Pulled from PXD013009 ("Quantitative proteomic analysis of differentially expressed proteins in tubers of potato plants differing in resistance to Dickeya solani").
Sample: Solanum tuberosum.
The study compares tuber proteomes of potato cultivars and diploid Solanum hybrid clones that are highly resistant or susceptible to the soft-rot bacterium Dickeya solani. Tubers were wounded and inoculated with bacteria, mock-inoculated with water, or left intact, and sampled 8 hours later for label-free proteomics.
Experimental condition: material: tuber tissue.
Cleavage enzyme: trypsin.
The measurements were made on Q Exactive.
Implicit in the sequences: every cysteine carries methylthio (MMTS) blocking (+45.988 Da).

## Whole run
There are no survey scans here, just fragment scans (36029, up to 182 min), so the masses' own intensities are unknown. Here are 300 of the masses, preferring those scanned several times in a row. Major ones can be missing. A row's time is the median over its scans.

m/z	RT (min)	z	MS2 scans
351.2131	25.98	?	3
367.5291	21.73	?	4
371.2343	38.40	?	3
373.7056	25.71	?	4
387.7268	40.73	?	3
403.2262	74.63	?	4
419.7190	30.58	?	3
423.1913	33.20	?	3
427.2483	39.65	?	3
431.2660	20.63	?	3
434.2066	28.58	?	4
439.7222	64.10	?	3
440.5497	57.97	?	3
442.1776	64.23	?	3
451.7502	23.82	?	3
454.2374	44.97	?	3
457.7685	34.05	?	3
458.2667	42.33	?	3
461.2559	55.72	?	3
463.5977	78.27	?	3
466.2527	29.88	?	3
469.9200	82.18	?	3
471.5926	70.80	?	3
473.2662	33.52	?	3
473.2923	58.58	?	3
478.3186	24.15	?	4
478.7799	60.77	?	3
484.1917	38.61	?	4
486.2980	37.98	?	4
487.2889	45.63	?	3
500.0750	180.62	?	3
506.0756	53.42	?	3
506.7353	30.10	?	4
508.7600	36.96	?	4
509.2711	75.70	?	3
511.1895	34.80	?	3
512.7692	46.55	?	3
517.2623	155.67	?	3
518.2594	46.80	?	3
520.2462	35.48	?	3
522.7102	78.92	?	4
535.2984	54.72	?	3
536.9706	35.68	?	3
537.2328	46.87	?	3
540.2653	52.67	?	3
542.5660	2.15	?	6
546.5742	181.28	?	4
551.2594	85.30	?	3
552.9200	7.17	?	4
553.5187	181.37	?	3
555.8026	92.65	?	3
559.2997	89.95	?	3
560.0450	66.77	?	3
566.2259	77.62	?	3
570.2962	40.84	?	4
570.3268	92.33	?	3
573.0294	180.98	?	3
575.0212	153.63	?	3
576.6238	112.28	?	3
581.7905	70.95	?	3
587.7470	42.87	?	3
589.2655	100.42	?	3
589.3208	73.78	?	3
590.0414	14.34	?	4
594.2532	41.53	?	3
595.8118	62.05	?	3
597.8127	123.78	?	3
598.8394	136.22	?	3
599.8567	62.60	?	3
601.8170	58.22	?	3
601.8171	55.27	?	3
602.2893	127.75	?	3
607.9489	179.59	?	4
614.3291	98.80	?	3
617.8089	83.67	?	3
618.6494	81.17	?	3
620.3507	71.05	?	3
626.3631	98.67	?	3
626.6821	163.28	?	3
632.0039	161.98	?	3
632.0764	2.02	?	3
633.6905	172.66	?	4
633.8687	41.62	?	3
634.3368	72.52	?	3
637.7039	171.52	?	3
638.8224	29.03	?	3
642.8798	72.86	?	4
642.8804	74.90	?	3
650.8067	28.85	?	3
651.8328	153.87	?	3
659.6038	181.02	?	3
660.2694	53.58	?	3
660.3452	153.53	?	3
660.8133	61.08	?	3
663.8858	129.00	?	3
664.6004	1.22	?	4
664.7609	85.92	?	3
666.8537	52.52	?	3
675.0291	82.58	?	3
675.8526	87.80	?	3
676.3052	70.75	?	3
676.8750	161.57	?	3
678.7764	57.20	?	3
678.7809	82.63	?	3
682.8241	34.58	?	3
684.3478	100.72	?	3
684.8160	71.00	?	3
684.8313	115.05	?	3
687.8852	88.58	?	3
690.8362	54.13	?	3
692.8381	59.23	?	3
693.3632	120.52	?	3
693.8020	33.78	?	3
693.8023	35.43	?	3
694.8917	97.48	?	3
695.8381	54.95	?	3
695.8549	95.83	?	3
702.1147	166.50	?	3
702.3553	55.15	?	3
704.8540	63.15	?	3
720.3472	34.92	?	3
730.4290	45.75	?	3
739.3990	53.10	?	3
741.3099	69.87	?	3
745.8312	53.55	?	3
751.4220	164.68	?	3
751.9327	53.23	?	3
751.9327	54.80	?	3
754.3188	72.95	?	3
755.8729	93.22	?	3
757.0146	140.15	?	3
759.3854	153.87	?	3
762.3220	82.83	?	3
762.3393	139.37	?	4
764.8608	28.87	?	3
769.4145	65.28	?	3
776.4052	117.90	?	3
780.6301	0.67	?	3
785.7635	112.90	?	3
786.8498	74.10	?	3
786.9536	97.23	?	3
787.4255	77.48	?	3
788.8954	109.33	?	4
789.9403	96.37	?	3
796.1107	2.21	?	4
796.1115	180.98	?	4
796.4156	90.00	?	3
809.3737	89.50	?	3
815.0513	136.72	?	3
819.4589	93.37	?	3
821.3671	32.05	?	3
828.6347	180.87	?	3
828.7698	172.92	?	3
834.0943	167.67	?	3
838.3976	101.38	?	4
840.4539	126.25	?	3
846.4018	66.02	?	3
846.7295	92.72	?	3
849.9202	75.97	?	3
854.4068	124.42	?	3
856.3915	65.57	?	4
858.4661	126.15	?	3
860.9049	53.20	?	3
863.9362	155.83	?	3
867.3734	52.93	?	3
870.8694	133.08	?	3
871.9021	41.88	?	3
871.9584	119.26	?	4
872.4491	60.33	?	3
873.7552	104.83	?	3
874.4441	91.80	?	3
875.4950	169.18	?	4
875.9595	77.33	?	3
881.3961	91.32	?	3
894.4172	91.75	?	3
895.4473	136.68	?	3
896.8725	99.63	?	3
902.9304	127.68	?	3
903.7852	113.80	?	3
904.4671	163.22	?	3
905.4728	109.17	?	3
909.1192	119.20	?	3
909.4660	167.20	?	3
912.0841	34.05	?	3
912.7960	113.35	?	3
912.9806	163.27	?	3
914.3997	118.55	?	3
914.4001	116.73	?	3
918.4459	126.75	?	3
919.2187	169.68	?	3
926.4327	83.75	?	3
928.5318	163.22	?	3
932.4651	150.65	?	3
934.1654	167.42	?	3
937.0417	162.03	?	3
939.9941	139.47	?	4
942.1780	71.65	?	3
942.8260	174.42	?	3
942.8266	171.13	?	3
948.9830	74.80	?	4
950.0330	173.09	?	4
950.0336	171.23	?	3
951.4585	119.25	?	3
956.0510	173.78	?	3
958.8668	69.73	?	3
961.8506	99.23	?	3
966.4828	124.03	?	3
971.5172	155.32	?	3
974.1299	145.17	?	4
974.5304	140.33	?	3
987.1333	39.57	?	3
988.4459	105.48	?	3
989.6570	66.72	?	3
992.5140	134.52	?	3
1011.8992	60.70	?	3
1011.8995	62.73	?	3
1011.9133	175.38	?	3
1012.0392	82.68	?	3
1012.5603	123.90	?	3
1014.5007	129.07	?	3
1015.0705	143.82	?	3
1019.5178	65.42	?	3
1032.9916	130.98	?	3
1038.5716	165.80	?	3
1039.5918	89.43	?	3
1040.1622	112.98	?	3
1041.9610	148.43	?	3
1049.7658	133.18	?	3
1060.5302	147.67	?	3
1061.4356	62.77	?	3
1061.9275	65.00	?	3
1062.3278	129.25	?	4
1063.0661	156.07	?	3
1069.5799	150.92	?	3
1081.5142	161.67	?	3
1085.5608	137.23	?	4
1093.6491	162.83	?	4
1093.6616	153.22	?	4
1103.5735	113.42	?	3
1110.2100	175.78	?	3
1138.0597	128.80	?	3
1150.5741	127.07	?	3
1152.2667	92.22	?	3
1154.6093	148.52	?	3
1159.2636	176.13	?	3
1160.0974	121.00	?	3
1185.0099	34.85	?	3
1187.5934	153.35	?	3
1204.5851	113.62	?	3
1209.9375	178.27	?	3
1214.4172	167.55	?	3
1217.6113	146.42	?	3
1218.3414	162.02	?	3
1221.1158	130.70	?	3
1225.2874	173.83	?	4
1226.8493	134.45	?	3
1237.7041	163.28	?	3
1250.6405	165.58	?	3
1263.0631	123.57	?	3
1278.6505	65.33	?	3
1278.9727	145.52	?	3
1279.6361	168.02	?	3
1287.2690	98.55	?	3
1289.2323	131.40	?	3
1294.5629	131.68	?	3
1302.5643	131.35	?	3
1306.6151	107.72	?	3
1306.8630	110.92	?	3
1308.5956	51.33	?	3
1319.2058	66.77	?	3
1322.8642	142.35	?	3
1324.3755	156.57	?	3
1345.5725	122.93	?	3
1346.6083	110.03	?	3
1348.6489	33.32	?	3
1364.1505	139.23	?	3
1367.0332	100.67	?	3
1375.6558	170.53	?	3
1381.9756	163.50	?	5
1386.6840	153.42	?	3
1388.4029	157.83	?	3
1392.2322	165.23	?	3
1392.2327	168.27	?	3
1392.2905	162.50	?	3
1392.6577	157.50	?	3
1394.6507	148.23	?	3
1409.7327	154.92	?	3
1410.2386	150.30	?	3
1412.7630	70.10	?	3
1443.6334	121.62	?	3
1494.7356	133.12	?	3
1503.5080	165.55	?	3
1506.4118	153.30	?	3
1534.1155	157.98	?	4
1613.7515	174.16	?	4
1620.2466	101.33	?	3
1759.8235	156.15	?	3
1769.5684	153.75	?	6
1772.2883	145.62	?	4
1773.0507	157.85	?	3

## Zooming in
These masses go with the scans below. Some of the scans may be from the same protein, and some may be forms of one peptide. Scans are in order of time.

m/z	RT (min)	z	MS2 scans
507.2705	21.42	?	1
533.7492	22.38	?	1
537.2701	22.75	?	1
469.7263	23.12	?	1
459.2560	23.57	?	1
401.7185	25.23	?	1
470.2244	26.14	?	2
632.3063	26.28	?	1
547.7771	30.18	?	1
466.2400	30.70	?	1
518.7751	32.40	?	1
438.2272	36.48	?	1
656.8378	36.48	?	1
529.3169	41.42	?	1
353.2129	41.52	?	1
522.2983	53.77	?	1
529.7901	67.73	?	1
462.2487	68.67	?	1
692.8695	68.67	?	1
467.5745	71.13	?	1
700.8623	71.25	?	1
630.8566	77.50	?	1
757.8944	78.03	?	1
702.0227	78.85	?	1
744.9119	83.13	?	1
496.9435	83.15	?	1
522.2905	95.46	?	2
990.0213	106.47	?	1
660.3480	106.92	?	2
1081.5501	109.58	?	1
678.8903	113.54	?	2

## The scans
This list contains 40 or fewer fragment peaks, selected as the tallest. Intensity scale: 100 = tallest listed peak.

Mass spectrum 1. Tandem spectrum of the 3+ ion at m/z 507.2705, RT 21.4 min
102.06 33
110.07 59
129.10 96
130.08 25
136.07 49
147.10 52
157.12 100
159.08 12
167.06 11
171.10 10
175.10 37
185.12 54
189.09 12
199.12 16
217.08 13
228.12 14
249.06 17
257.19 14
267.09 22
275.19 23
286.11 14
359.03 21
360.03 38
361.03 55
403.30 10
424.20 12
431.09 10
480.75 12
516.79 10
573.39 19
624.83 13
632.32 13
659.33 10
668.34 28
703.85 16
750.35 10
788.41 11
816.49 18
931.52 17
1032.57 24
Match: LASSETDNEGLKKK (0.99)
Protein: WIT1/2 N-terminal helical bundle domain-containing protein (KY290_032747, A0ABQ7UEK9)
Annotation: {"185.12": "b_2", "668.34": "y_12²⁺", "1032.57": "y_9", "816.49": "y_7", "931.52": "y_8", "703.85": "y_13²⁺", "624.83": "y_11²⁺", "659.33": "y_12-H2O²⁺", "403.30": "y_3", "516.79": "y_9²⁺"}

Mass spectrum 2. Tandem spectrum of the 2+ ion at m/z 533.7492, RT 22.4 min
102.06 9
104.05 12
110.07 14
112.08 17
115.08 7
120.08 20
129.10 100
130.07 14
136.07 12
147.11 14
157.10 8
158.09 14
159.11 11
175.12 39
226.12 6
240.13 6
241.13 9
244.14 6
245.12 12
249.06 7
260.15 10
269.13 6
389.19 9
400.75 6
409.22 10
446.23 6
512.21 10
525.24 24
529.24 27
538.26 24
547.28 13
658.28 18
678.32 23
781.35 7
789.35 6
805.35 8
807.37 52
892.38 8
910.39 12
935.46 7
Match: REQDEFSR (0.99)
Protein: WIT1/2 N-terminal helical bundle domain-containing protein (KY290_032747, A0ABQ7UEK9)
Annotation: {"175.12": "y_1", "529.24": "b_4", "525.24": "p-NH3²⁺", "538.26": "y_4", "120.08": "imm F", "658.28": "b_5", "158.09": "y_1-NH3", "910.39": "y_7", "409.22": "y_3", "512.21": "b_4-NH3", "805.35": "b_6", "892.38": "b_7", "781.35": "y_6", "244.14": "y_2-H2O", "269.13": "b_2-NH3"}

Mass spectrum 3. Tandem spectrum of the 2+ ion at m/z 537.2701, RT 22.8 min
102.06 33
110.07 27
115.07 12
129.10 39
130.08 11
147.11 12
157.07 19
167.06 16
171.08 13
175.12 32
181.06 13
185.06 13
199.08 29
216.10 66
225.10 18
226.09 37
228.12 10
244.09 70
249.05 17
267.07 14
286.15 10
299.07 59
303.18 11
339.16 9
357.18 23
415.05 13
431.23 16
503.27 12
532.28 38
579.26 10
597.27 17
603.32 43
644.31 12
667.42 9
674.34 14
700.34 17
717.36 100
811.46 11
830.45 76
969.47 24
Match: NELNATQQR (0.99)
Protein: WIT1/2 N-terminal helical bundle domain-containing protein (KY290_032747, A0ABQ7UEK9)
Annotation: {"717.36": "y_6", "830.45": "y_7", "244.09": "b_2", "216.10": "a_2", "603.32": "y_5", "532.28": "y_4", "226.09": "b_2-H2O", "102.06": "imm E", "357.18": "b_3", "700.34": "y_6-NH3", "431.23": "y_3", "303.18": "y_2", "339.16": "b_3-H2O"}

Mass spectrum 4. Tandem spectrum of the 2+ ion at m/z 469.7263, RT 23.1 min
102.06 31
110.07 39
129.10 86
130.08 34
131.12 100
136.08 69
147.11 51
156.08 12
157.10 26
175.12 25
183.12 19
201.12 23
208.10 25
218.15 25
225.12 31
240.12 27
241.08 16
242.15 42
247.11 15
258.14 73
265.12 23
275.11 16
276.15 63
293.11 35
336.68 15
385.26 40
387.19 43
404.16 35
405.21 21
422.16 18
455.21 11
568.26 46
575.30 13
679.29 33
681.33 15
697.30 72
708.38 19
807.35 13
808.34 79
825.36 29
Match: LQEYEEK (0.99)
Protein: WIT1/2 N-terminal helical bundle domain-containing protein (KY290_032747, A0ABQ7UEK9)
Annotation: {"129.10": "y_1-H2O", "808.34": "y_6-NH3", "697.30": "y_5", "136.08": "imm Y", "276.15": "y_2", "147.11": "y_1", "568.26": "y_4", "387.19": "y_3-H2O", "242.15": "b_2", "293.11": "internal EY", "679.29": "y_5-H2O", "225.12": "b_2-NH3", "825.36": "y_6", "265.12": "internal EY-CO", "405.21": "y_3", "422.16": "internal EYE", "807.35": "y_6-H2O"}

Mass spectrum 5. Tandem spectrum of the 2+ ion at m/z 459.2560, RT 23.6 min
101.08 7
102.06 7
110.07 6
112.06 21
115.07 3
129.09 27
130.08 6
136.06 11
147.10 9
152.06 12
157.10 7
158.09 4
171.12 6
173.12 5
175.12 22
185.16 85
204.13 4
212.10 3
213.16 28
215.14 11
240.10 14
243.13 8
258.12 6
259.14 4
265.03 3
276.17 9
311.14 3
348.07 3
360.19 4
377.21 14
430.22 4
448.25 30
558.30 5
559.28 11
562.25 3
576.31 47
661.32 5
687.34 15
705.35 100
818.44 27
Match: VLEQATTR (0.99)
Protein: WIT1/2 N-terminal helical bundle domain-containing protein (KY290_032747, A0ABQ7UEK9)
Annotation: {"705.35": "y_6", "185.16": "a_2", "576.31": "y_5", "448.25": "y_4", "213.16": "b_2", "818.44": "y_7", "175.12": "y_1", "687.34": "y_6-H2O", "377.21": "y_3", "215.14": "internal LE-CO", "559.28": "y_5-NH3", "276.17": "y_2", "243.13": "internal LE", "102.06": "imm E", "558.30": "y_5-H2O", "158.09": "y_1-NH3", "259.14": "y_2-NH3", "360.19": "y_3-NH3"}

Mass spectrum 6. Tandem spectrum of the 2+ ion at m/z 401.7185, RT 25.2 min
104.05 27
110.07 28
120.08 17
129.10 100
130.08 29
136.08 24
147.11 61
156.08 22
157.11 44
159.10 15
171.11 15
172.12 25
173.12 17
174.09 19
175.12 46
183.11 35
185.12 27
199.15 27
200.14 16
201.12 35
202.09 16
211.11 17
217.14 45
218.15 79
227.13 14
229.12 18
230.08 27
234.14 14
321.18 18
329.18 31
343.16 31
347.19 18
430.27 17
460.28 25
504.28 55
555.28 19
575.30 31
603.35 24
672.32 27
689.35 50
Match: LNDLEAK (0.98)
Protein: WIT1/2 N-terminal helical bundle domain-containing protein (KY290_032747, A0ABQ7UEK9)
Annotation: {"218.15": "y_2", "147.11": "y_1", "689.35": "y_6", "201.12": "y_2-NH3", "343.16": "b_3", "575.30": "y_5", "329.18": "y_3-H2O", "130.08": "y_1-NH3", "672.32": "y_6-NH3", "460.28": "y_4", "347.19": "y_3", "211.11": "b_2-NH3", "200.14": "a_2"}

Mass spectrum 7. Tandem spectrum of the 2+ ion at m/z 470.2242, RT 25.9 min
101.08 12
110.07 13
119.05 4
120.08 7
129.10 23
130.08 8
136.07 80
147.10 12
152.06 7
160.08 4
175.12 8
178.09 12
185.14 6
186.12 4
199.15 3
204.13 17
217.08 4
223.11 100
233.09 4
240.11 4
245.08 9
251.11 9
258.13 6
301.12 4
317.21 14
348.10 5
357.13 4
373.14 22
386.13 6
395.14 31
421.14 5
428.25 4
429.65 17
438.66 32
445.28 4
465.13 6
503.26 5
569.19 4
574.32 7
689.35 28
Match: SYDEQIGK (0.99)
Protein: WIT1/2 N-terminal helical bundle domain-containing protein (KY290_032747, A0ABQ7UEK9)
Annotation: {"223.11": "a_2", "136.07": "imm Y", "689.35": "y_6", "373.14": "internal DEQ", "204.13": "y_2", "317.21": "y_3", "245.08": "internal DE", "574.32": "y_5", "233.09": "b_2-H2O", "186.12": "y_2-H2O", "428.25": "y_4-NH3", "445.28": "y_4"}

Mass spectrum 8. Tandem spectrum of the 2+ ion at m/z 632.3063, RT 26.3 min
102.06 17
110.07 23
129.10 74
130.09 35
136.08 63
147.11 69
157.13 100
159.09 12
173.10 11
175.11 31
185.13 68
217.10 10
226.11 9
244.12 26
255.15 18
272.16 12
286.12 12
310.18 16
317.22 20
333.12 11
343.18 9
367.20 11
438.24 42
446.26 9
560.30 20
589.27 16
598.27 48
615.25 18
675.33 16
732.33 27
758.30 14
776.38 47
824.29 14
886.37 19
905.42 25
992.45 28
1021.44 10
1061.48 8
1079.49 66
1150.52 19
Compared with scan 1, this peptide measures about 256.19 Da lighter. Recurring here: that scan's b_2. Shifted by that mass: that scan's y_7 to 560.30 (y_5 here), y_8 to 675.33 (y_6 here), y_9 to 776.38 (y_7 here).
Match: LASSETDNEGLK (0.99)
Protein: WIT1/2 N-terminal helical bundle domain-containing protein (KY290_032747, A0ABQ7UEK9)
Annotation: {"185.13": "b_2", "1079.49": "y_10", "776.38": "y_7", "130.09": "y_1-NH3", "992.45": "y_9", "905.42": "y_8", "560.30": "y_5", "317.22": "y_3", "1150.52": "y_11", "102.06": "imm E", "675.33": "y_6", "272.16": "b_3", "446.26": "y_4", "1061.48": "y_10-H2O"}

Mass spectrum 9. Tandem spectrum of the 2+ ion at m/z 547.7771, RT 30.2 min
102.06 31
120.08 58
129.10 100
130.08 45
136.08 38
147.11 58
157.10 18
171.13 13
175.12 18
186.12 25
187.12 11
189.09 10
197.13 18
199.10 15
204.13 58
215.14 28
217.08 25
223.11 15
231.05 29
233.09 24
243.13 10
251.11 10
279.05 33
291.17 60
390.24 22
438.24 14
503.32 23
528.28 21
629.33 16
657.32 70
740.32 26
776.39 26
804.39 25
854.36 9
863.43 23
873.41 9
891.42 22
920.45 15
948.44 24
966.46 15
Match: RELEEFSGK (0.99)
Protein: WIT1/2 N-terminal helical bundle domain-containing protein (KY290_032747, A0ABQ7UEK9)
Annotation: {"129.10": "y_1-H2O", "657.32": "b_5", "291.17": "y_3", "147.11": "y_1", "204.13": "y_2", "120.08": "imm F", "102.06": "imm E", "776.39": "a_6", "186.12": "y_2-H2O", "804.39": "b_6", "948.44": "b_8", "863.43": "a_7", "891.42": "b_7", "528.28": "b_4", "629.33": "a_5", "920.45": "y_8-H2O", "438.24": "y_4", "873.41": "b_7-H2O"}

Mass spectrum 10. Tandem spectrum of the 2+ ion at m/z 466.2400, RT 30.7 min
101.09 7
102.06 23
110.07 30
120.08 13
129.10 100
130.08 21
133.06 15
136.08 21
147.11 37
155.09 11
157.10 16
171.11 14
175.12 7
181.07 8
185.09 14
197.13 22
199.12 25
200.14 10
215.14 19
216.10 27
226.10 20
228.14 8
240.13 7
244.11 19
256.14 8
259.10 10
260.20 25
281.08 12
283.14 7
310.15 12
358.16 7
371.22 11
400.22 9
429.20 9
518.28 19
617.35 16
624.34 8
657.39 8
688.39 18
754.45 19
Match: NEAVEELK (0.90)
Protein: WIT1/2 N-terminal helical bundle domain-containing protein (KY290_032747, A0ABQ7UEK9)
Annotation: {"129.10": "y_1-H2O", "147.11": "y_1", "216.10": "a_2", "260.20": "y_2", "518.28": "y_4", "688.39": "y_6", "617.35": "y_5", "371.22": "y_3-H2O", "429.20": "internal EAVE", "400.22": "y_7-H2O²⁺", "358.16": "internal VEE"}

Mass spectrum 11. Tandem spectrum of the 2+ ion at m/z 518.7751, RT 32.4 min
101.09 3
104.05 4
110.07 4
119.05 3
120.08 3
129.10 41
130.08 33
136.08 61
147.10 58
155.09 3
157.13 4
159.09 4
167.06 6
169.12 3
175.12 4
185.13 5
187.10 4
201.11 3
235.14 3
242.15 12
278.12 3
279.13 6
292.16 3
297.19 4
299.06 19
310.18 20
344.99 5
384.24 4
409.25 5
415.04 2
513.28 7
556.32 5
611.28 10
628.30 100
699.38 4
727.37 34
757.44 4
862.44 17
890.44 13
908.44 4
Match: RNLEDVYK (0.99)
Protein: WIT1/2 N-terminal helical bundle domain-containing protein (KY290_032747, A0ABQ7UEK9)
Annotation: {"628.30": "b_5", "136.08": "imm Y", "129.10": "y_1-H2O", "727.37": "b_6", "310.18": "y_2", "862.44": "a_7", "890.44": "b_7", "611.28": "b_5-NH3", "513.28": "b_4", "409.25": "y_3", "699.38": "a_6", "384.24": "b_3", "292.16": "y_2-H2O"}

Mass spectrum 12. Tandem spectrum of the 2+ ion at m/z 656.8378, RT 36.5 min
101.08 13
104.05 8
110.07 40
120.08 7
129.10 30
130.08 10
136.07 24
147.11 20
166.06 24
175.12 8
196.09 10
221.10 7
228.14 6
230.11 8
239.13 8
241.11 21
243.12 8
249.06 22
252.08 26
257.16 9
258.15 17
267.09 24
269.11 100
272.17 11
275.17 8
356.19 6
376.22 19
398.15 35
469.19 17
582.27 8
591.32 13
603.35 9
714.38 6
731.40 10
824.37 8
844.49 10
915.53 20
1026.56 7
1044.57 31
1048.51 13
Match: MHEAIQNLTQK (0.99)
Protein: WIT1/2 N-terminal helical bundle domain-containing protein (KY290_032747, A0ABQ7UEK9)
Annotation: {"269.11": "b_2", "110.07": "imm H", "398.15": "b_3", "1044.57": "y_9", "241.11": "a_2", "915.53": "y_8", "376.22": "y_3", "258.15": "y_2-NH3", "469.19": "b_4", "591.32": "y_10²⁺", "731.40": "y_6", "844.49": "y_7", "603.35": "y_5", "257.16": "y_2-H2O", "275.17": "y_2", "582.27": "b_5", "824.37": "b_7", "104.05": "imm M", "1026.56": "y_9-H2O", "714.38": "y_6-NH3", "228.14": "internal NL"}

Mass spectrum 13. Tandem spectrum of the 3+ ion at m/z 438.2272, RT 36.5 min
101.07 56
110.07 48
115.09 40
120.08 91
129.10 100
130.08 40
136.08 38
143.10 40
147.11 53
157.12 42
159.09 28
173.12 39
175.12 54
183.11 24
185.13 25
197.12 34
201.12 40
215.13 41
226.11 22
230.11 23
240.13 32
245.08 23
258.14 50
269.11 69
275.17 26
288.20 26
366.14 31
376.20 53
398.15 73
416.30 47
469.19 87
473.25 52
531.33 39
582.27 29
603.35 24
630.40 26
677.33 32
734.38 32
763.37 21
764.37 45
The same neutral mass as scan 12, at another charge and at about the same time. Recurring here: that scan's b_2, b_3, b_4, b_5, y_2 and y_5.
Match: MHEAIQNLTQK (0.99)
Protein: WIT1/2 N-terminal helical bundle domain-containing protein (KY290_032747, A0ABQ7UEK9)
Annotation: {"469.19": "b_4", "398.15": "b_3", "269.11": "b_2", "147.11": "y_1", "258.14": "y_2-NH3", "110.07": "imm H", "582.27": "b_5", "275.17": "y_2", "603.35": "y_5"}

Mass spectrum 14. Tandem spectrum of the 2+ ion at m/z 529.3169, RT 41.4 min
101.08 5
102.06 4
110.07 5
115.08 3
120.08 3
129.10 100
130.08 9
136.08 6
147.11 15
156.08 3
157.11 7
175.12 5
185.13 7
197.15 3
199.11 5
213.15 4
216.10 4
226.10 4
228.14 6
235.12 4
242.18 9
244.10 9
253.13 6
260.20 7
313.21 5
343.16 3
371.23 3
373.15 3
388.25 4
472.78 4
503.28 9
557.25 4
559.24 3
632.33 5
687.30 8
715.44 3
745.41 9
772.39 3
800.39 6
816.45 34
Match: LKALEDQLK (0.99)
Protein: WIT1/2 N-terminal helical bundle domain-containing protein (KY290_032747, A0ABQ7UEK9)
Annotation: {"129.10": "y_1-H2O", "816.45": "y_7", "147.11": "y_1", "745.41": "y_6", "503.28": "y_4", "260.20": "y_2", "632.33": "y_5", "472.78": "y_8²⁺", "102.06": "imm E", "388.25": "y_3", "371.23": "y_3-NH3"}

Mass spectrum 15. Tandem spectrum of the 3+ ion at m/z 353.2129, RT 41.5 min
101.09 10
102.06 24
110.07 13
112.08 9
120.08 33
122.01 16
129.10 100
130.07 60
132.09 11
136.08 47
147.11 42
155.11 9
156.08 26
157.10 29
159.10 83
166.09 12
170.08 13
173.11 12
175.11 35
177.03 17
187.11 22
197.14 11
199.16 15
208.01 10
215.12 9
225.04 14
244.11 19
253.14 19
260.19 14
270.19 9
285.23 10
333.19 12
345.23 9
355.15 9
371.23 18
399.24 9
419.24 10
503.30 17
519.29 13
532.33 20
Match: LKALEDQLK (0.90)
Protein: WIT1/2 N-terminal helical bundle domain-containing protein (KY290_032747, A0ABQ7UEK9)
Annotation: {"129.10": "y_1-H2O", "147.11": "y_1", "102.06": "imm E", "371.23": "y_3-NH3", "260.19": "y_2", "285.23": "a_3"}

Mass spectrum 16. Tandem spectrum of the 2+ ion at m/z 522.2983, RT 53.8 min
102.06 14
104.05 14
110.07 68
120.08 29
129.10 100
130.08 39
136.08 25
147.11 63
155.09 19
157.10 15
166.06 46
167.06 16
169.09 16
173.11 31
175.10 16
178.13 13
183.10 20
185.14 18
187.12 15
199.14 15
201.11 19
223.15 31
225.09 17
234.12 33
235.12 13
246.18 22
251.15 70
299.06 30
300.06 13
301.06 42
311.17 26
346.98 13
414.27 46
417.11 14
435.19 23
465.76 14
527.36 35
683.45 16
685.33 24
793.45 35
Match: LHSFEALVK (0.99)
Protein: WIT1/2 N-terminal helical bundle domain-containing protein (KY290_032747, A0ABQ7UEK9)
Annotation: {"251.15": "b_2", "110.07": "imm H", "147.11": "y_1", "793.45": "y_7", "234.12": "b_4-H2O²⁺", "120.08": "imm F", "685.33": "b_6", "435.19": "internal SFEA", "246.18": "y_2", "102.06": "imm E", "465.76": "y_8²⁺"}

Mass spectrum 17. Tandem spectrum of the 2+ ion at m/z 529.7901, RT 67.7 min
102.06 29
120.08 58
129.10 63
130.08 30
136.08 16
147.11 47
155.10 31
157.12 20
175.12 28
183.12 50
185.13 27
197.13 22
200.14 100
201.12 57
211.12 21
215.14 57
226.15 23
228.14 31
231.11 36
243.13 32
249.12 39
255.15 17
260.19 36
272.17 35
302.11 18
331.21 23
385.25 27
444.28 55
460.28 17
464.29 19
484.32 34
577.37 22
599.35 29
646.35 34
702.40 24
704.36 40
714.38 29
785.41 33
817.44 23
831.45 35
Match: NLELEAELK (0.99)
Protein: WIT1/2 N-terminal helical bundle domain-containing protein (KY290_032747, A0ABQ7UEK9)
Annotation: {"200.14": "a_2", "147.11": "y_1", "260.19": "y_2", "831.45": "y_7", "228.14": "b_2", "102.06": "imm E", "702.40": "y_6", "460.28": "y_4"}

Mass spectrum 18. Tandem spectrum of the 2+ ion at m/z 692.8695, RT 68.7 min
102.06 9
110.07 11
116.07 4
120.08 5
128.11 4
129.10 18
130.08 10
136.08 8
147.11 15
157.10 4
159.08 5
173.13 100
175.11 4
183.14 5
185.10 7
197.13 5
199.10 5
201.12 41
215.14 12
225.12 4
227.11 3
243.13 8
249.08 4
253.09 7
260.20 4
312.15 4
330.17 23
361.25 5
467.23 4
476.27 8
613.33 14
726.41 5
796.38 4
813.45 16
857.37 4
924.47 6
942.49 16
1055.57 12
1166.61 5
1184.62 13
Match: SIELESLHDTLK (0.99)
Protein: WIT1/2 N-terminal helical bundle domain-containing protein (KY290_032747, A0ABQ7UEK9)
Annotation: {"173.13": "a_2", "201.12": "b_2", "330.17": "b_3", "129.10": "y_1-H2O", "942.49": "y_8", "813.45": "y_7", "147.11": "y_1", "613.33": "y_5", "1184.62": "y_10", "215.14": "internal TL", "1055.57": "y_9", "110.07": "imm H", "476.27": "y_4", "253.09": "internal HD", "924.47": "y_8-H2O", "361.25": "y_3", "1166.61": "y_10-H2O", "726.41": "y_6", "467.23": "internal ESLH", "312.15": "b_3-H2O", "260.20": "y_2"}

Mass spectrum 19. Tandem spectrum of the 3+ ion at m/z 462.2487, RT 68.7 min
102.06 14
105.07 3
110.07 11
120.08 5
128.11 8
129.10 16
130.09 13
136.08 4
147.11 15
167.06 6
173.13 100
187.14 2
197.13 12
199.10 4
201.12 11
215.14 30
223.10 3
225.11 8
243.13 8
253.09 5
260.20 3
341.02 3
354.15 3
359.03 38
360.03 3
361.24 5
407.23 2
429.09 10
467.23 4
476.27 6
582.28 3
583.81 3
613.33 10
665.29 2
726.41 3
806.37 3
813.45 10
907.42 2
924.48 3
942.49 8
The same neutral mass as scan 18, in a different charge state and at about the same time. Shared peaks include that scan's y_1, y_2, y_3, y_4, y_5, y_6, y_7 and y_8.
Match: SIELESLHDTLK (0.99)
Protein: WIT1/2 N-terminal helical bundle domain-containing protein (KY290_032747, A0ABQ7UEK9)
Annotation: {"173.13": "a_2", "215.14": "internal TL", "147.11": "y_1", "102.06": "imm E", "130.09": "y_1-NH3", "197.13": "internal TL-H2O", "201.12": "b_2", "110.07": "imm H", "613.33": "y_5", "813.45": "y_7", "243.13": "internal IE", "942.49": "y_8", "476.27": "y_4", "253.09": "internal HD", "361.24": "y_3", "467.23": "internal ESLH", "583.81": "y_10-H2O²⁺", "726.41": "y_6", "260.20": "y_2", "924.48": "y_8-H2O", "407.23": "y_7²⁺"}

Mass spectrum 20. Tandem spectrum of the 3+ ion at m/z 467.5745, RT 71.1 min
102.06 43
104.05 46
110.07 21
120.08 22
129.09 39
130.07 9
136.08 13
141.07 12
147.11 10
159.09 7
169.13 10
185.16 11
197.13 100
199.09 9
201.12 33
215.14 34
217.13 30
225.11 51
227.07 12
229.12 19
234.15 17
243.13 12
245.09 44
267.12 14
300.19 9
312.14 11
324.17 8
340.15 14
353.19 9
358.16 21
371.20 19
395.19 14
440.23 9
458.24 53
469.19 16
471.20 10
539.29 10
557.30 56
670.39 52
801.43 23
Match: ELEDLMLVSHSK (0.99)
Protein: WIT1/2 N-terminal helical bundle domain-containing protein (KY290_032747, A0ABQ7UEK9)
Annotation: {"557.30": "y_5", "458.24": "y_4", "670.39": "y_6", "104.05": "imm M", "102.06": "a_1", "215.14": "a_2", "201.12": "internal DL-CO", "801.43": "y_7", "110.07": "imm H", "358.16": "internal LED", "371.20": "y_3", "229.12": "internal DL", "234.15": "y_2", "469.19": "b_4-H2O", "340.15": "internal LED-H2O", "539.29": "y_5-H2O", "300.19": "internal LVS", "440.23": "y_4-H2O", "324.17": "internal VSH"}

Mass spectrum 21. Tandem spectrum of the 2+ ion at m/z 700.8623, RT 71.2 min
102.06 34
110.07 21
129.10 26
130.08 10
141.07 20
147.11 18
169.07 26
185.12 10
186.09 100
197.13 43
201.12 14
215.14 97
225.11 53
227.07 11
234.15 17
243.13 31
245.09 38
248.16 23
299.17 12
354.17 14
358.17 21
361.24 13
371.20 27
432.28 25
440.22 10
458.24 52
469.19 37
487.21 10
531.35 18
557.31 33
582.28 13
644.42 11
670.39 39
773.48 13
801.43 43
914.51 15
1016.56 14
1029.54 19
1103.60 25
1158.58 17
The same neutral mass as scan 20, at another charge and at about the same time. Shared peaks include scan 20's y_2, y_3, y_4, y_5, y_6 and y_7.
Match: ELEDLMLVSHSK (0.90)
Protein: WIT1/2 N-terminal helical bundle domain-containing protein (KY290_032747, A0ABQ7UEK9)
Annotation: {"215.14": "a_2", "458.24": "y_4", "801.43": "y_7", "670.39": "y_6", "469.19": "b_4-H2O", "102.06": "a_1", "557.31": "y_5", "243.13": "b_2", "371.20": "y_3", "110.07": "imm H", "1029.54": "y_9", "147.11": "y_1", "234.15": "y_2", "1158.58": "y_10", "914.51": "y_8", "354.17": "b_3-H2O", "582.28": "b_5-H2O", "487.21": "b_4", "440.22": "y_4-H2O"}
Further peaks fit a co-eluting peptide: ANLSNEEIVALTK, charge 2, m/z 701.38; its peaks: b_2 186.09, y_2 248.16, b_3 299.17, y_3 361.24, y_4 432.28, y_5 531.35, y_7 773.48, y_9 1016.56, y_10 1103.60

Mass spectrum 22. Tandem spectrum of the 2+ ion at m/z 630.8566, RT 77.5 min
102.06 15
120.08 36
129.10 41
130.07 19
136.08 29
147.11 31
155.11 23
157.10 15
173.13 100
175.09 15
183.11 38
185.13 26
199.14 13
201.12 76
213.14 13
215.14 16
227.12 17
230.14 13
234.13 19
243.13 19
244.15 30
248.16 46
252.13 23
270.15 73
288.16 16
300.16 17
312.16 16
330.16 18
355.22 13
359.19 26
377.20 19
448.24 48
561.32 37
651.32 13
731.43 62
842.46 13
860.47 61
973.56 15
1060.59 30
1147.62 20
Match: LSSLEVALAETK (0.99)
Protein: WIT1/2 N-terminal helical bundle domain-containing protein (KY290_032747, A0ABQ7UEK9)
Annotation: {"173.13": "a_2", "201.12": "b_2", "270.15": "b_3-H2O", "731.43": "y_7", "860.47": "y_8", "448.24": "y_4", "248.16": "y_2", "183.11": "b_2-H2O", "561.32": "y_5", "1060.59": "y_10", "1147.62": "y_11", "243.13": "internal LE", "377.20": "y_3", "330.16": "internal SLE", "300.16": "internal EVA", "288.16": "b_3", "312.16": "internal SLE-H2O", "973.56": "y_9", "102.06": "imm E", "842.46": "y_8-H2O"}

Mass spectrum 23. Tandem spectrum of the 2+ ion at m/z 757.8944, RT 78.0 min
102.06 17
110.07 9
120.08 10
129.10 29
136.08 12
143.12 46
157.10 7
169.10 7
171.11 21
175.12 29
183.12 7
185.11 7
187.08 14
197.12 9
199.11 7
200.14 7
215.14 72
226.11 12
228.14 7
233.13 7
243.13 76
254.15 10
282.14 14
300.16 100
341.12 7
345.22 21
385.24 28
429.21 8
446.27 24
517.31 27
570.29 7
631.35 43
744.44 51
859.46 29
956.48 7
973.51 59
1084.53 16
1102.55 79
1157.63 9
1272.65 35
Match: LEGIENDLNATGLR (0.99)
Protein: WIT1/2 N-terminal helical bundle domain-containing protein (KY290_032747, A0ABQ7UEK9)
Annotation: {"300.16": "b_3", "1102.55": "y_10", "243.13": "b_2", "215.14": "a_2", "973.51": "y_9", "744.44": "y_7", "143.12": "internal GI-CO", "631.35": "y_6", "1272.65": "y_12", "859.46": "y_8", "175.12": "y_1", "517.31": "y_5", "446.27": "y_4", "345.22": "y_3", "171.11": "internal GI", "102.06": "imm E", "1084.53": "y_10-H2O", "282.14": "b_3-H2O", "200.14": "internal LN-CO", "228.14": "internal LN", "956.48": "y_9-NH3"}

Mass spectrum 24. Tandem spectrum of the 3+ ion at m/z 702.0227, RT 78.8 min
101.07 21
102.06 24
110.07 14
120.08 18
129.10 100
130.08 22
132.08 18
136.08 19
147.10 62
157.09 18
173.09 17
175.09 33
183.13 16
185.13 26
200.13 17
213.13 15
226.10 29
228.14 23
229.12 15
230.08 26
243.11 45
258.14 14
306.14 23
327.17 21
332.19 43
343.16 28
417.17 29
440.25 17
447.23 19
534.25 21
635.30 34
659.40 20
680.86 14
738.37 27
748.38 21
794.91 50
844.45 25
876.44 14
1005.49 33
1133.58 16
Match: SSNQVIDNLKEQLTSDGQK (0.99)
Protein: WIT1/2 N-terminal helical bundle domain-containing protein (KY290_032747, A0ABQ7UEK9)
Annotation: {"794.91": "y_14²⁺", "332.19": "y_3", "635.30": "y_6", "1005.49": "y_9", "417.17": "b_4", "343.16": "internal IDN", "738.37": "y_13²⁺", "844.45": "y_15²⁺", "102.06": "imm E", "748.38": "y_7", "534.25": "y_5", "1133.58": "y_10", "876.44": "y_8", "680.86": "y_12²⁺"}

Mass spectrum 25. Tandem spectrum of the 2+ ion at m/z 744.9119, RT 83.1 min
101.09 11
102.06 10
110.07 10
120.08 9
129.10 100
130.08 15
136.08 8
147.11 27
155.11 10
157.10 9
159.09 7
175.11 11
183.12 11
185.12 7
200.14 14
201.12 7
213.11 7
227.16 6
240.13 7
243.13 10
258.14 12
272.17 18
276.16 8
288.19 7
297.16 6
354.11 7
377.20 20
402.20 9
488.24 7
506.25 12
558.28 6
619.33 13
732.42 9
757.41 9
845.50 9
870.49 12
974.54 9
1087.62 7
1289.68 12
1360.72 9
Match: KASDLELLLETEK (0.99)
Protein: WIT1/2 N-terminal helical bundle domain-containing protein (KY290_032747, A0ABQ7UEK9)
Annotation: {"129.10": "y_1-H2O", "147.11": "y_1", "377.20": "y_3", "200.14": "b_2", "619.33": "y_5", "506.25": "y_4", "258.14": "y_2-H2O", "870.49": "b_8", "1289.68": "y_11", "974.54": "y_8", "402.20": "b_4", "732.42": "y_6", "845.50": "y_7", "1360.72": "y_12", "757.41": "b_7", "276.16": "y_2", "1087.62": "y_9", "488.24": "y_4-H2O"}

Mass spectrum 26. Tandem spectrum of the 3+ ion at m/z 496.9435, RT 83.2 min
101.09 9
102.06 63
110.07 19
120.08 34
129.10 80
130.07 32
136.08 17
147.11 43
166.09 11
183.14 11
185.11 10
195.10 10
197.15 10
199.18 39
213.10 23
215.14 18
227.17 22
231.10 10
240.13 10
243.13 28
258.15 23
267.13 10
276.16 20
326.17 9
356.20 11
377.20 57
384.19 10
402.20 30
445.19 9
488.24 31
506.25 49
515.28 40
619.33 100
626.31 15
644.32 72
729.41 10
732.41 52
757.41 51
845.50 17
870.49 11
Same neutral mass as scan 25, in a different charge state and at about the same time. Recurring here: that scan's b_8, y_1, y_2, y_3, y_4, y_5, y_6 and y_7.
Match: KASDLELLLETEK (0.99)
Protein: WIT1/2 N-terminal helical bundle domain-containing protein (KY290_032747, A0ABQ7UEK9)
Annotation: {"619.33": "y_5", "129.10": "y_1-H2O", "644.32": "b_6", "102.06": "imm E", "377.20": "y_3", "732.41": "y_6", "757.41": "b_7", "506.25": "y_4", "147.11": "y_1", "515.28": "b_5", "488.24": "y_4-H2O", "402.20": "b_4", "243.13": "internal LE", "258.15": "b_5²⁺", "276.16": "y_2", "215.14": "internal LE-CO", "845.50": "y_7", "626.31": "b_6-H2O", "870.49": "b_8", "231.10": "internal ET", "729.41": "a_7", "384.19": "b_4-H2O"}

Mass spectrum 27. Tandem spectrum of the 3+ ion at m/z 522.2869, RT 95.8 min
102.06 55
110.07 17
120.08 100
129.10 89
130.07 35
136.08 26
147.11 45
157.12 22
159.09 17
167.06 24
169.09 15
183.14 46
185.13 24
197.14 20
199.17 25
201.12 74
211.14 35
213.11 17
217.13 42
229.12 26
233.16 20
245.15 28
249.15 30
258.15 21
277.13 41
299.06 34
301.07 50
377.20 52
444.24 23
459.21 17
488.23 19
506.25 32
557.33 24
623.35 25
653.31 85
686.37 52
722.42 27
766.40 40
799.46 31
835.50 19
Match: KVTDLELLFETEK (0.99)
Protein: WIT1/2 N-terminal helical bundle domain-containing protein (KY290_032747, A0ABQ7UEK9)
Annotation: {"120.08": "imm F", "129.10": "y_1-H2O", "653.31": "y_5", "102.06": "imm E", "686.37": "b_6", "377.20": "y_3", "147.11": "y_1", "766.40": "y_6", "211.14": "b_2-NH3", "506.25": "y_4", "799.46": "b_7", "557.33": "b_5", "444.24": "b_4", "258.15": "y_2-H2O", "488.23": "y_4-H2O", "459.21": "internal TDLE"}

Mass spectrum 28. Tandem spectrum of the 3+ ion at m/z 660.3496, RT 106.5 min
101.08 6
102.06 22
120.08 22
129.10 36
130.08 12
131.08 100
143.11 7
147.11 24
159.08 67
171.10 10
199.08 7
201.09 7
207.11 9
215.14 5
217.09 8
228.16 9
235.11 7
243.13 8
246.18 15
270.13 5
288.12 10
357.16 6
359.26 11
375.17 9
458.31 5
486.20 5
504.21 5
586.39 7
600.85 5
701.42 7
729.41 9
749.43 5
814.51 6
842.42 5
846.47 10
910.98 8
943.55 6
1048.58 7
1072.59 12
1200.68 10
Match: SAESFSAVKEELDQVLVK (0.99)
Protein: WIT1/2 N-terminal helical bundle domain-containing protein (KY290_032747, A0ABQ7UEK9)
Annotation: {"131.08": "a_2", "159.08": "b_2", "129.10": "y_1-H2O", "147.11": "y_1", "120.08": "imm F", "102.06": "imm E", "246.18": "y_2", "1072.59": "y_9", "359.26": "y_3", "846.47": "y_15²⁺", "288.12": "b_3", "1200.68": "y_10", "729.41": "y_13²⁺", "207.11": "internal SF-CO", "910.98": "y_16²⁺", "701.42": "y_6", "586.39": "y_5", "235.11": "internal SF", "943.55": "y_8", "814.51": "y_7", "600.85": "y_10²⁺", "504.21": "b_5-H2O"}

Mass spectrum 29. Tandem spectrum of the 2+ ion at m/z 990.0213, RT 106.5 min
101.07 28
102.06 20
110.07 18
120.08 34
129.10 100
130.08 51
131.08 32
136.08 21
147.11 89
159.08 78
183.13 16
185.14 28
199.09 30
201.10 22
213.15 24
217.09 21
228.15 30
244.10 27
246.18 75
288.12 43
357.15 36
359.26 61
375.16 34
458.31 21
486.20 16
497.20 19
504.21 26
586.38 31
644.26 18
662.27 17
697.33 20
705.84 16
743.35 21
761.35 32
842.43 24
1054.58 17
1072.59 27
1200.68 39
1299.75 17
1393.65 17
The same neutral mass as scan 28, in a different charge state and at about the same time. Recurring here: scan 28's b_2, b_3, y_1, y_2, y_3, y_5, y_9 and y_10.
Match: SAESFSAVKEELDQVLVK (0.99)
Protein: WIT1/2 N-terminal helical bundle domain-containing protein (KY290_032747, A0ABQ7UEK9)
Annotation: {"129.10": "y_1-H2O", "147.11": "y_1", "159.08": "b_2", "246.18": "y_2", "359.26": "y_3", "130.08": "y_1-NH3", "288.12": "b_3", "1200.68": "y_10", "357.15": "b_4-H2O", "375.16": "b_4", "120.08": "imm F", "761.35": "b_14²⁺", "131.08": "a_2", "586.38": "y_5", "1072.59": "y_9", "504.21": "b_5-H2O", "697.33": "b_13²⁺", "102.06": "imm E", "1393.65": "b_13", "662.27": "b_7-H2O", "1054.58": "y_9-H2O", "1299.75": "y_11"}

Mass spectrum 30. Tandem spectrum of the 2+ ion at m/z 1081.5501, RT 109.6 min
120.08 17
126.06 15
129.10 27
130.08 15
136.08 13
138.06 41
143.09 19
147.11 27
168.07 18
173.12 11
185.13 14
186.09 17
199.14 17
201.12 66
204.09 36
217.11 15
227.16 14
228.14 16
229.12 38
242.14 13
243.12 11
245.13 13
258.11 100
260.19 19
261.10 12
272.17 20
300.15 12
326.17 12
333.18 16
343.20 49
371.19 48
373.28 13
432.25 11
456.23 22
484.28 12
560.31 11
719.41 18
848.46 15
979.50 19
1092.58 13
Match: AADILSENQQLMETNMLLK (0.99)
Protein: WIT1/2 N-terminal helical bundle domain-containing protein (KY290_032747, A0ABQ7UEK9)
Annotation: {"258.11": "b_3", "343.20": "a_4", "371.19": "b_4", "147.11": "y_1", "979.50": "y_8", "719.41": "y_6", "848.46": "y_7", "1092.58": "y_9", "373.28": "y_3", "484.28": "b_5", "300.15": "internal ADI"}

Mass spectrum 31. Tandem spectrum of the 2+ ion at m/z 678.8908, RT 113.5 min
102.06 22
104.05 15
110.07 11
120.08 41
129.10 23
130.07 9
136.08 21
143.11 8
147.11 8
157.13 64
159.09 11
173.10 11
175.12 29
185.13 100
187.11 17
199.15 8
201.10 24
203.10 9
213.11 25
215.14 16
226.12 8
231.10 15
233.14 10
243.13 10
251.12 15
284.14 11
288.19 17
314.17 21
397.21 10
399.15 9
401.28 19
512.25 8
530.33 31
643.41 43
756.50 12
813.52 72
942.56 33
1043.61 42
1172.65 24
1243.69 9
Match: LAETEGLLEILR (0.99)
Protein: WIT1/2 N-terminal helical bundle domain-containing protein (KY290_032747, A0ABQ7UEK9)
Annotation: {"185.13": "b_2", "813.52": "y_7", "157.13": "a_2", "643.41": "y_5", "1043.61": "y_9", "942.56": "y_8", "530.33": "y_4", "175.12": "y_1", "1172.65": "y_10", "102.06": "imm E", "314.17": "b_3", "215.14": "internal LE-CO", "231.10": "internal ET", "756.50": "y_6", "397.21": "b_4-H2O", "243.13": "internal LE", "203.10": "internal ET-CO", "1243.69": "y_11"}

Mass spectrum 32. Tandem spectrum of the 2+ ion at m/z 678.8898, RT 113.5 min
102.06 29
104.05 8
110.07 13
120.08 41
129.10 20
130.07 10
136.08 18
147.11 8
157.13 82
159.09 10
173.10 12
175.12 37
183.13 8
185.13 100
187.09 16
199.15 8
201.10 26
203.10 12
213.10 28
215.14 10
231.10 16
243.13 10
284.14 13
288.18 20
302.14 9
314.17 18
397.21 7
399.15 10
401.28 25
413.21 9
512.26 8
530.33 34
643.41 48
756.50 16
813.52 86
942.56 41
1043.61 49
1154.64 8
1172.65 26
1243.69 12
Same precursor as scan 31 and at about the same time. Shared peaks include scan 31's y_4, y_5, y_6, y_7, y_8, y_9, y_10 and y_11.
Match: LAETEGLLEILR (0.99)
Protein: WIT1/2 N-terminal helical bundle domain-containing protein (KY290_032747, A0ABQ7UEK9)
Annotation: {"813.52": "y_7", "157.13": "a_2", "1043.61": "y_9", "643.41": "y_5", "942.56": "y_8", "175.12": "y_1", "530.33": "y_4", "102.06": "imm E", "1172.65": "y_10", "314.17": "b_3", "231.10": "internal ET", "756.50": "y_6", "203.10": "internal ET-CO", "1243.69": "y_11", "243.13": "internal LE", "215.14": "internal LE-CO", "302.14": "internal AET", "1154.64": "y_10-H2O", "397.21": "b_4-H2O"}

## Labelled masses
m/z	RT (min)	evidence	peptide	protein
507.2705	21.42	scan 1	LASSETDNEGLKKK	WIT1/2 N-terminal helical bundle domain-containing protein (A0ABQ7UEK9)
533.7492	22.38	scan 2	REQDEFSR	WIT1/2 N-terminal helical bundle domain-containing protein (A0ABQ7UEK9)
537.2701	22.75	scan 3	NELNATQQR	WIT1/2 N-terminal helical bundle domain-containing protein (A0ABQ7UEK9)
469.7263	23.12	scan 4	LQEYEEK	WIT1/2 N-terminal helical bundle domain-containing protein (A0ABQ7UEK9)
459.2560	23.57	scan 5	VLEQATTR	WIT1/2 N-terminal helical bundle domain-containing protein (A0ABQ7UEK9)
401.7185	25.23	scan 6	LNDLEAK	WIT1/2 N-terminal helical bundle domain-containing protein (A0ABQ7UEK9)
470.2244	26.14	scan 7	SYDEQIGK	WIT1/2 N-terminal helical bundle domain-containing protein (A0ABQ7UEK9)
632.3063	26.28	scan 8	LASSETDNEGLK	WIT1/2 N-terminal helical bundle domain-containing protein (A0ABQ7UEK9)
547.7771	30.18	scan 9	RELEEFSGK	WIT1/2 N-terminal helical bundle domain-containing protein (A0ABQ7UEK9)
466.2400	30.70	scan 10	NEAVEELK	WIT1/2 N-terminal helical bundle domain-containing protein (A0ABQ7UEK9)
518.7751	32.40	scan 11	RNLEDVYK	WIT1/2 N-terminal helical bundle domain-containing protein (A0ABQ7UEK9)
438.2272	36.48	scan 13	MHEAIQNLTQK	WIT1/2 N-terminal helical bundle domain-containing protein (A0ABQ7UEK9)
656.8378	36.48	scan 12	MHEAIQNLTQK	WIT1/2 N-terminal helical bundle domain-containing protein (A0ABQ7UEK9)
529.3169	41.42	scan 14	LKALEDQLK	WIT1/2 N-terminal helical bundle domain-containing protein (A0ABQ7UEK9)
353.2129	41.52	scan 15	LKALEDQLK	WIT1/2 N-terminal helical bundle domain-containing protein (A0ABQ7UEK9)
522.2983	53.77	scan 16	LHSFEALVK	WIT1/2 N-terminal helical bundle domain-containing protein (A0ABQ7UEK9)
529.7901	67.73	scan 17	NLELEAELK	WIT1/2 N-terminal helical bundle domain-containing protein (A0ABQ7UEK9)
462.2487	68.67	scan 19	SIELESLHDTLK	WIT1/2 N-terminal helical bundle domain-containing protein (A0ABQ7UEK9)
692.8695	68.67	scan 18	SIELESLHDTLK	WIT1/2 N-terminal helical bundle domain-containing protein (A0ABQ7UEK9)
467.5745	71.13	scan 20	ELEDLMLVSHSK	WIT1/2 N-terminal helical bundle domain-containing protein (A0ABQ7UEK9)
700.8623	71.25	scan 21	ELEDLMLVSHSK	WIT1/2 N-terminal helical bundle domain-containing protein (A0ABQ7UEK9)
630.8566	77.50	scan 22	LSSLEVALAETK	WIT1/2 N-terminal helical bundle domain-containing protein (A0ABQ7UEK9)
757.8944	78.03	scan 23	LEGIENDLNATGLR	WIT1/2 N-terminal helical bundle domain-containing protein (A0ABQ7UEK9)
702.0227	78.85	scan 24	SSNQVIDNLKEQLTSDGQK	WIT1/2 N-terminal helical bundle domain-containing protein (A0ABQ7UEK9)
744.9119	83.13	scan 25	KASDLELLLETEK	WIT1/2 N-terminal helical bundle domain-containing protein (A0ABQ7UEK9)
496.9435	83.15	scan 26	KASDLELLLETEK	WIT1/2 N-terminal helical bundle domain-containing protein (A0ABQ7UEK9)
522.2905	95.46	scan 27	KVTDLELLFETEK	WIT1/2 N-terminal helical bundle domain-containing protein (A0ABQ7UEK9)
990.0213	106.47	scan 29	SAESFSAVKEELDQVLVK	WIT1/2 N-terminal helical bundle domain-containing protein (A0ABQ7UEK9)
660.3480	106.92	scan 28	SAESFSAVKEELDQVLVK	WIT1/2 N-terminal helical bundle domain-containing protein (A0ABQ7UEK9)
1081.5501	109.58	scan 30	AADILSENQQLMETNMLLK	WIT1/2 N-terminal helical bundle domain-containing protein (A0ABQ7UEK9)
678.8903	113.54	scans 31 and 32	LAETEGLLEILR	WIT1/2 N-terminal helical bundle domain-containing protein (A0ABQ7UEK9)

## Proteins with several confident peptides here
- Scans 1, 2, 3, 4, 5, 6, 7, 8, 9, 10, 11, 12, 13, 14, 15, 16, 17, 18, 19, 20, 21, 22, 23, 24, 25, 26, 27, 28, 29, 30, 31 and 32: 25 peptides of WIT1/2 N-terminal helical bundle domain-containing protein (KY290_032747, A0ABQ7UEK9). These scans cover residues 533-541, 563-569, 584-592, 614-625, 632-644, 689-700, 718-733, 825-837, 924-958, 979-998, 1026-1074, 1082-1100, 1159-1169, 1180-1188, 1257-1263 and 1272-1298 of its 1511 residues.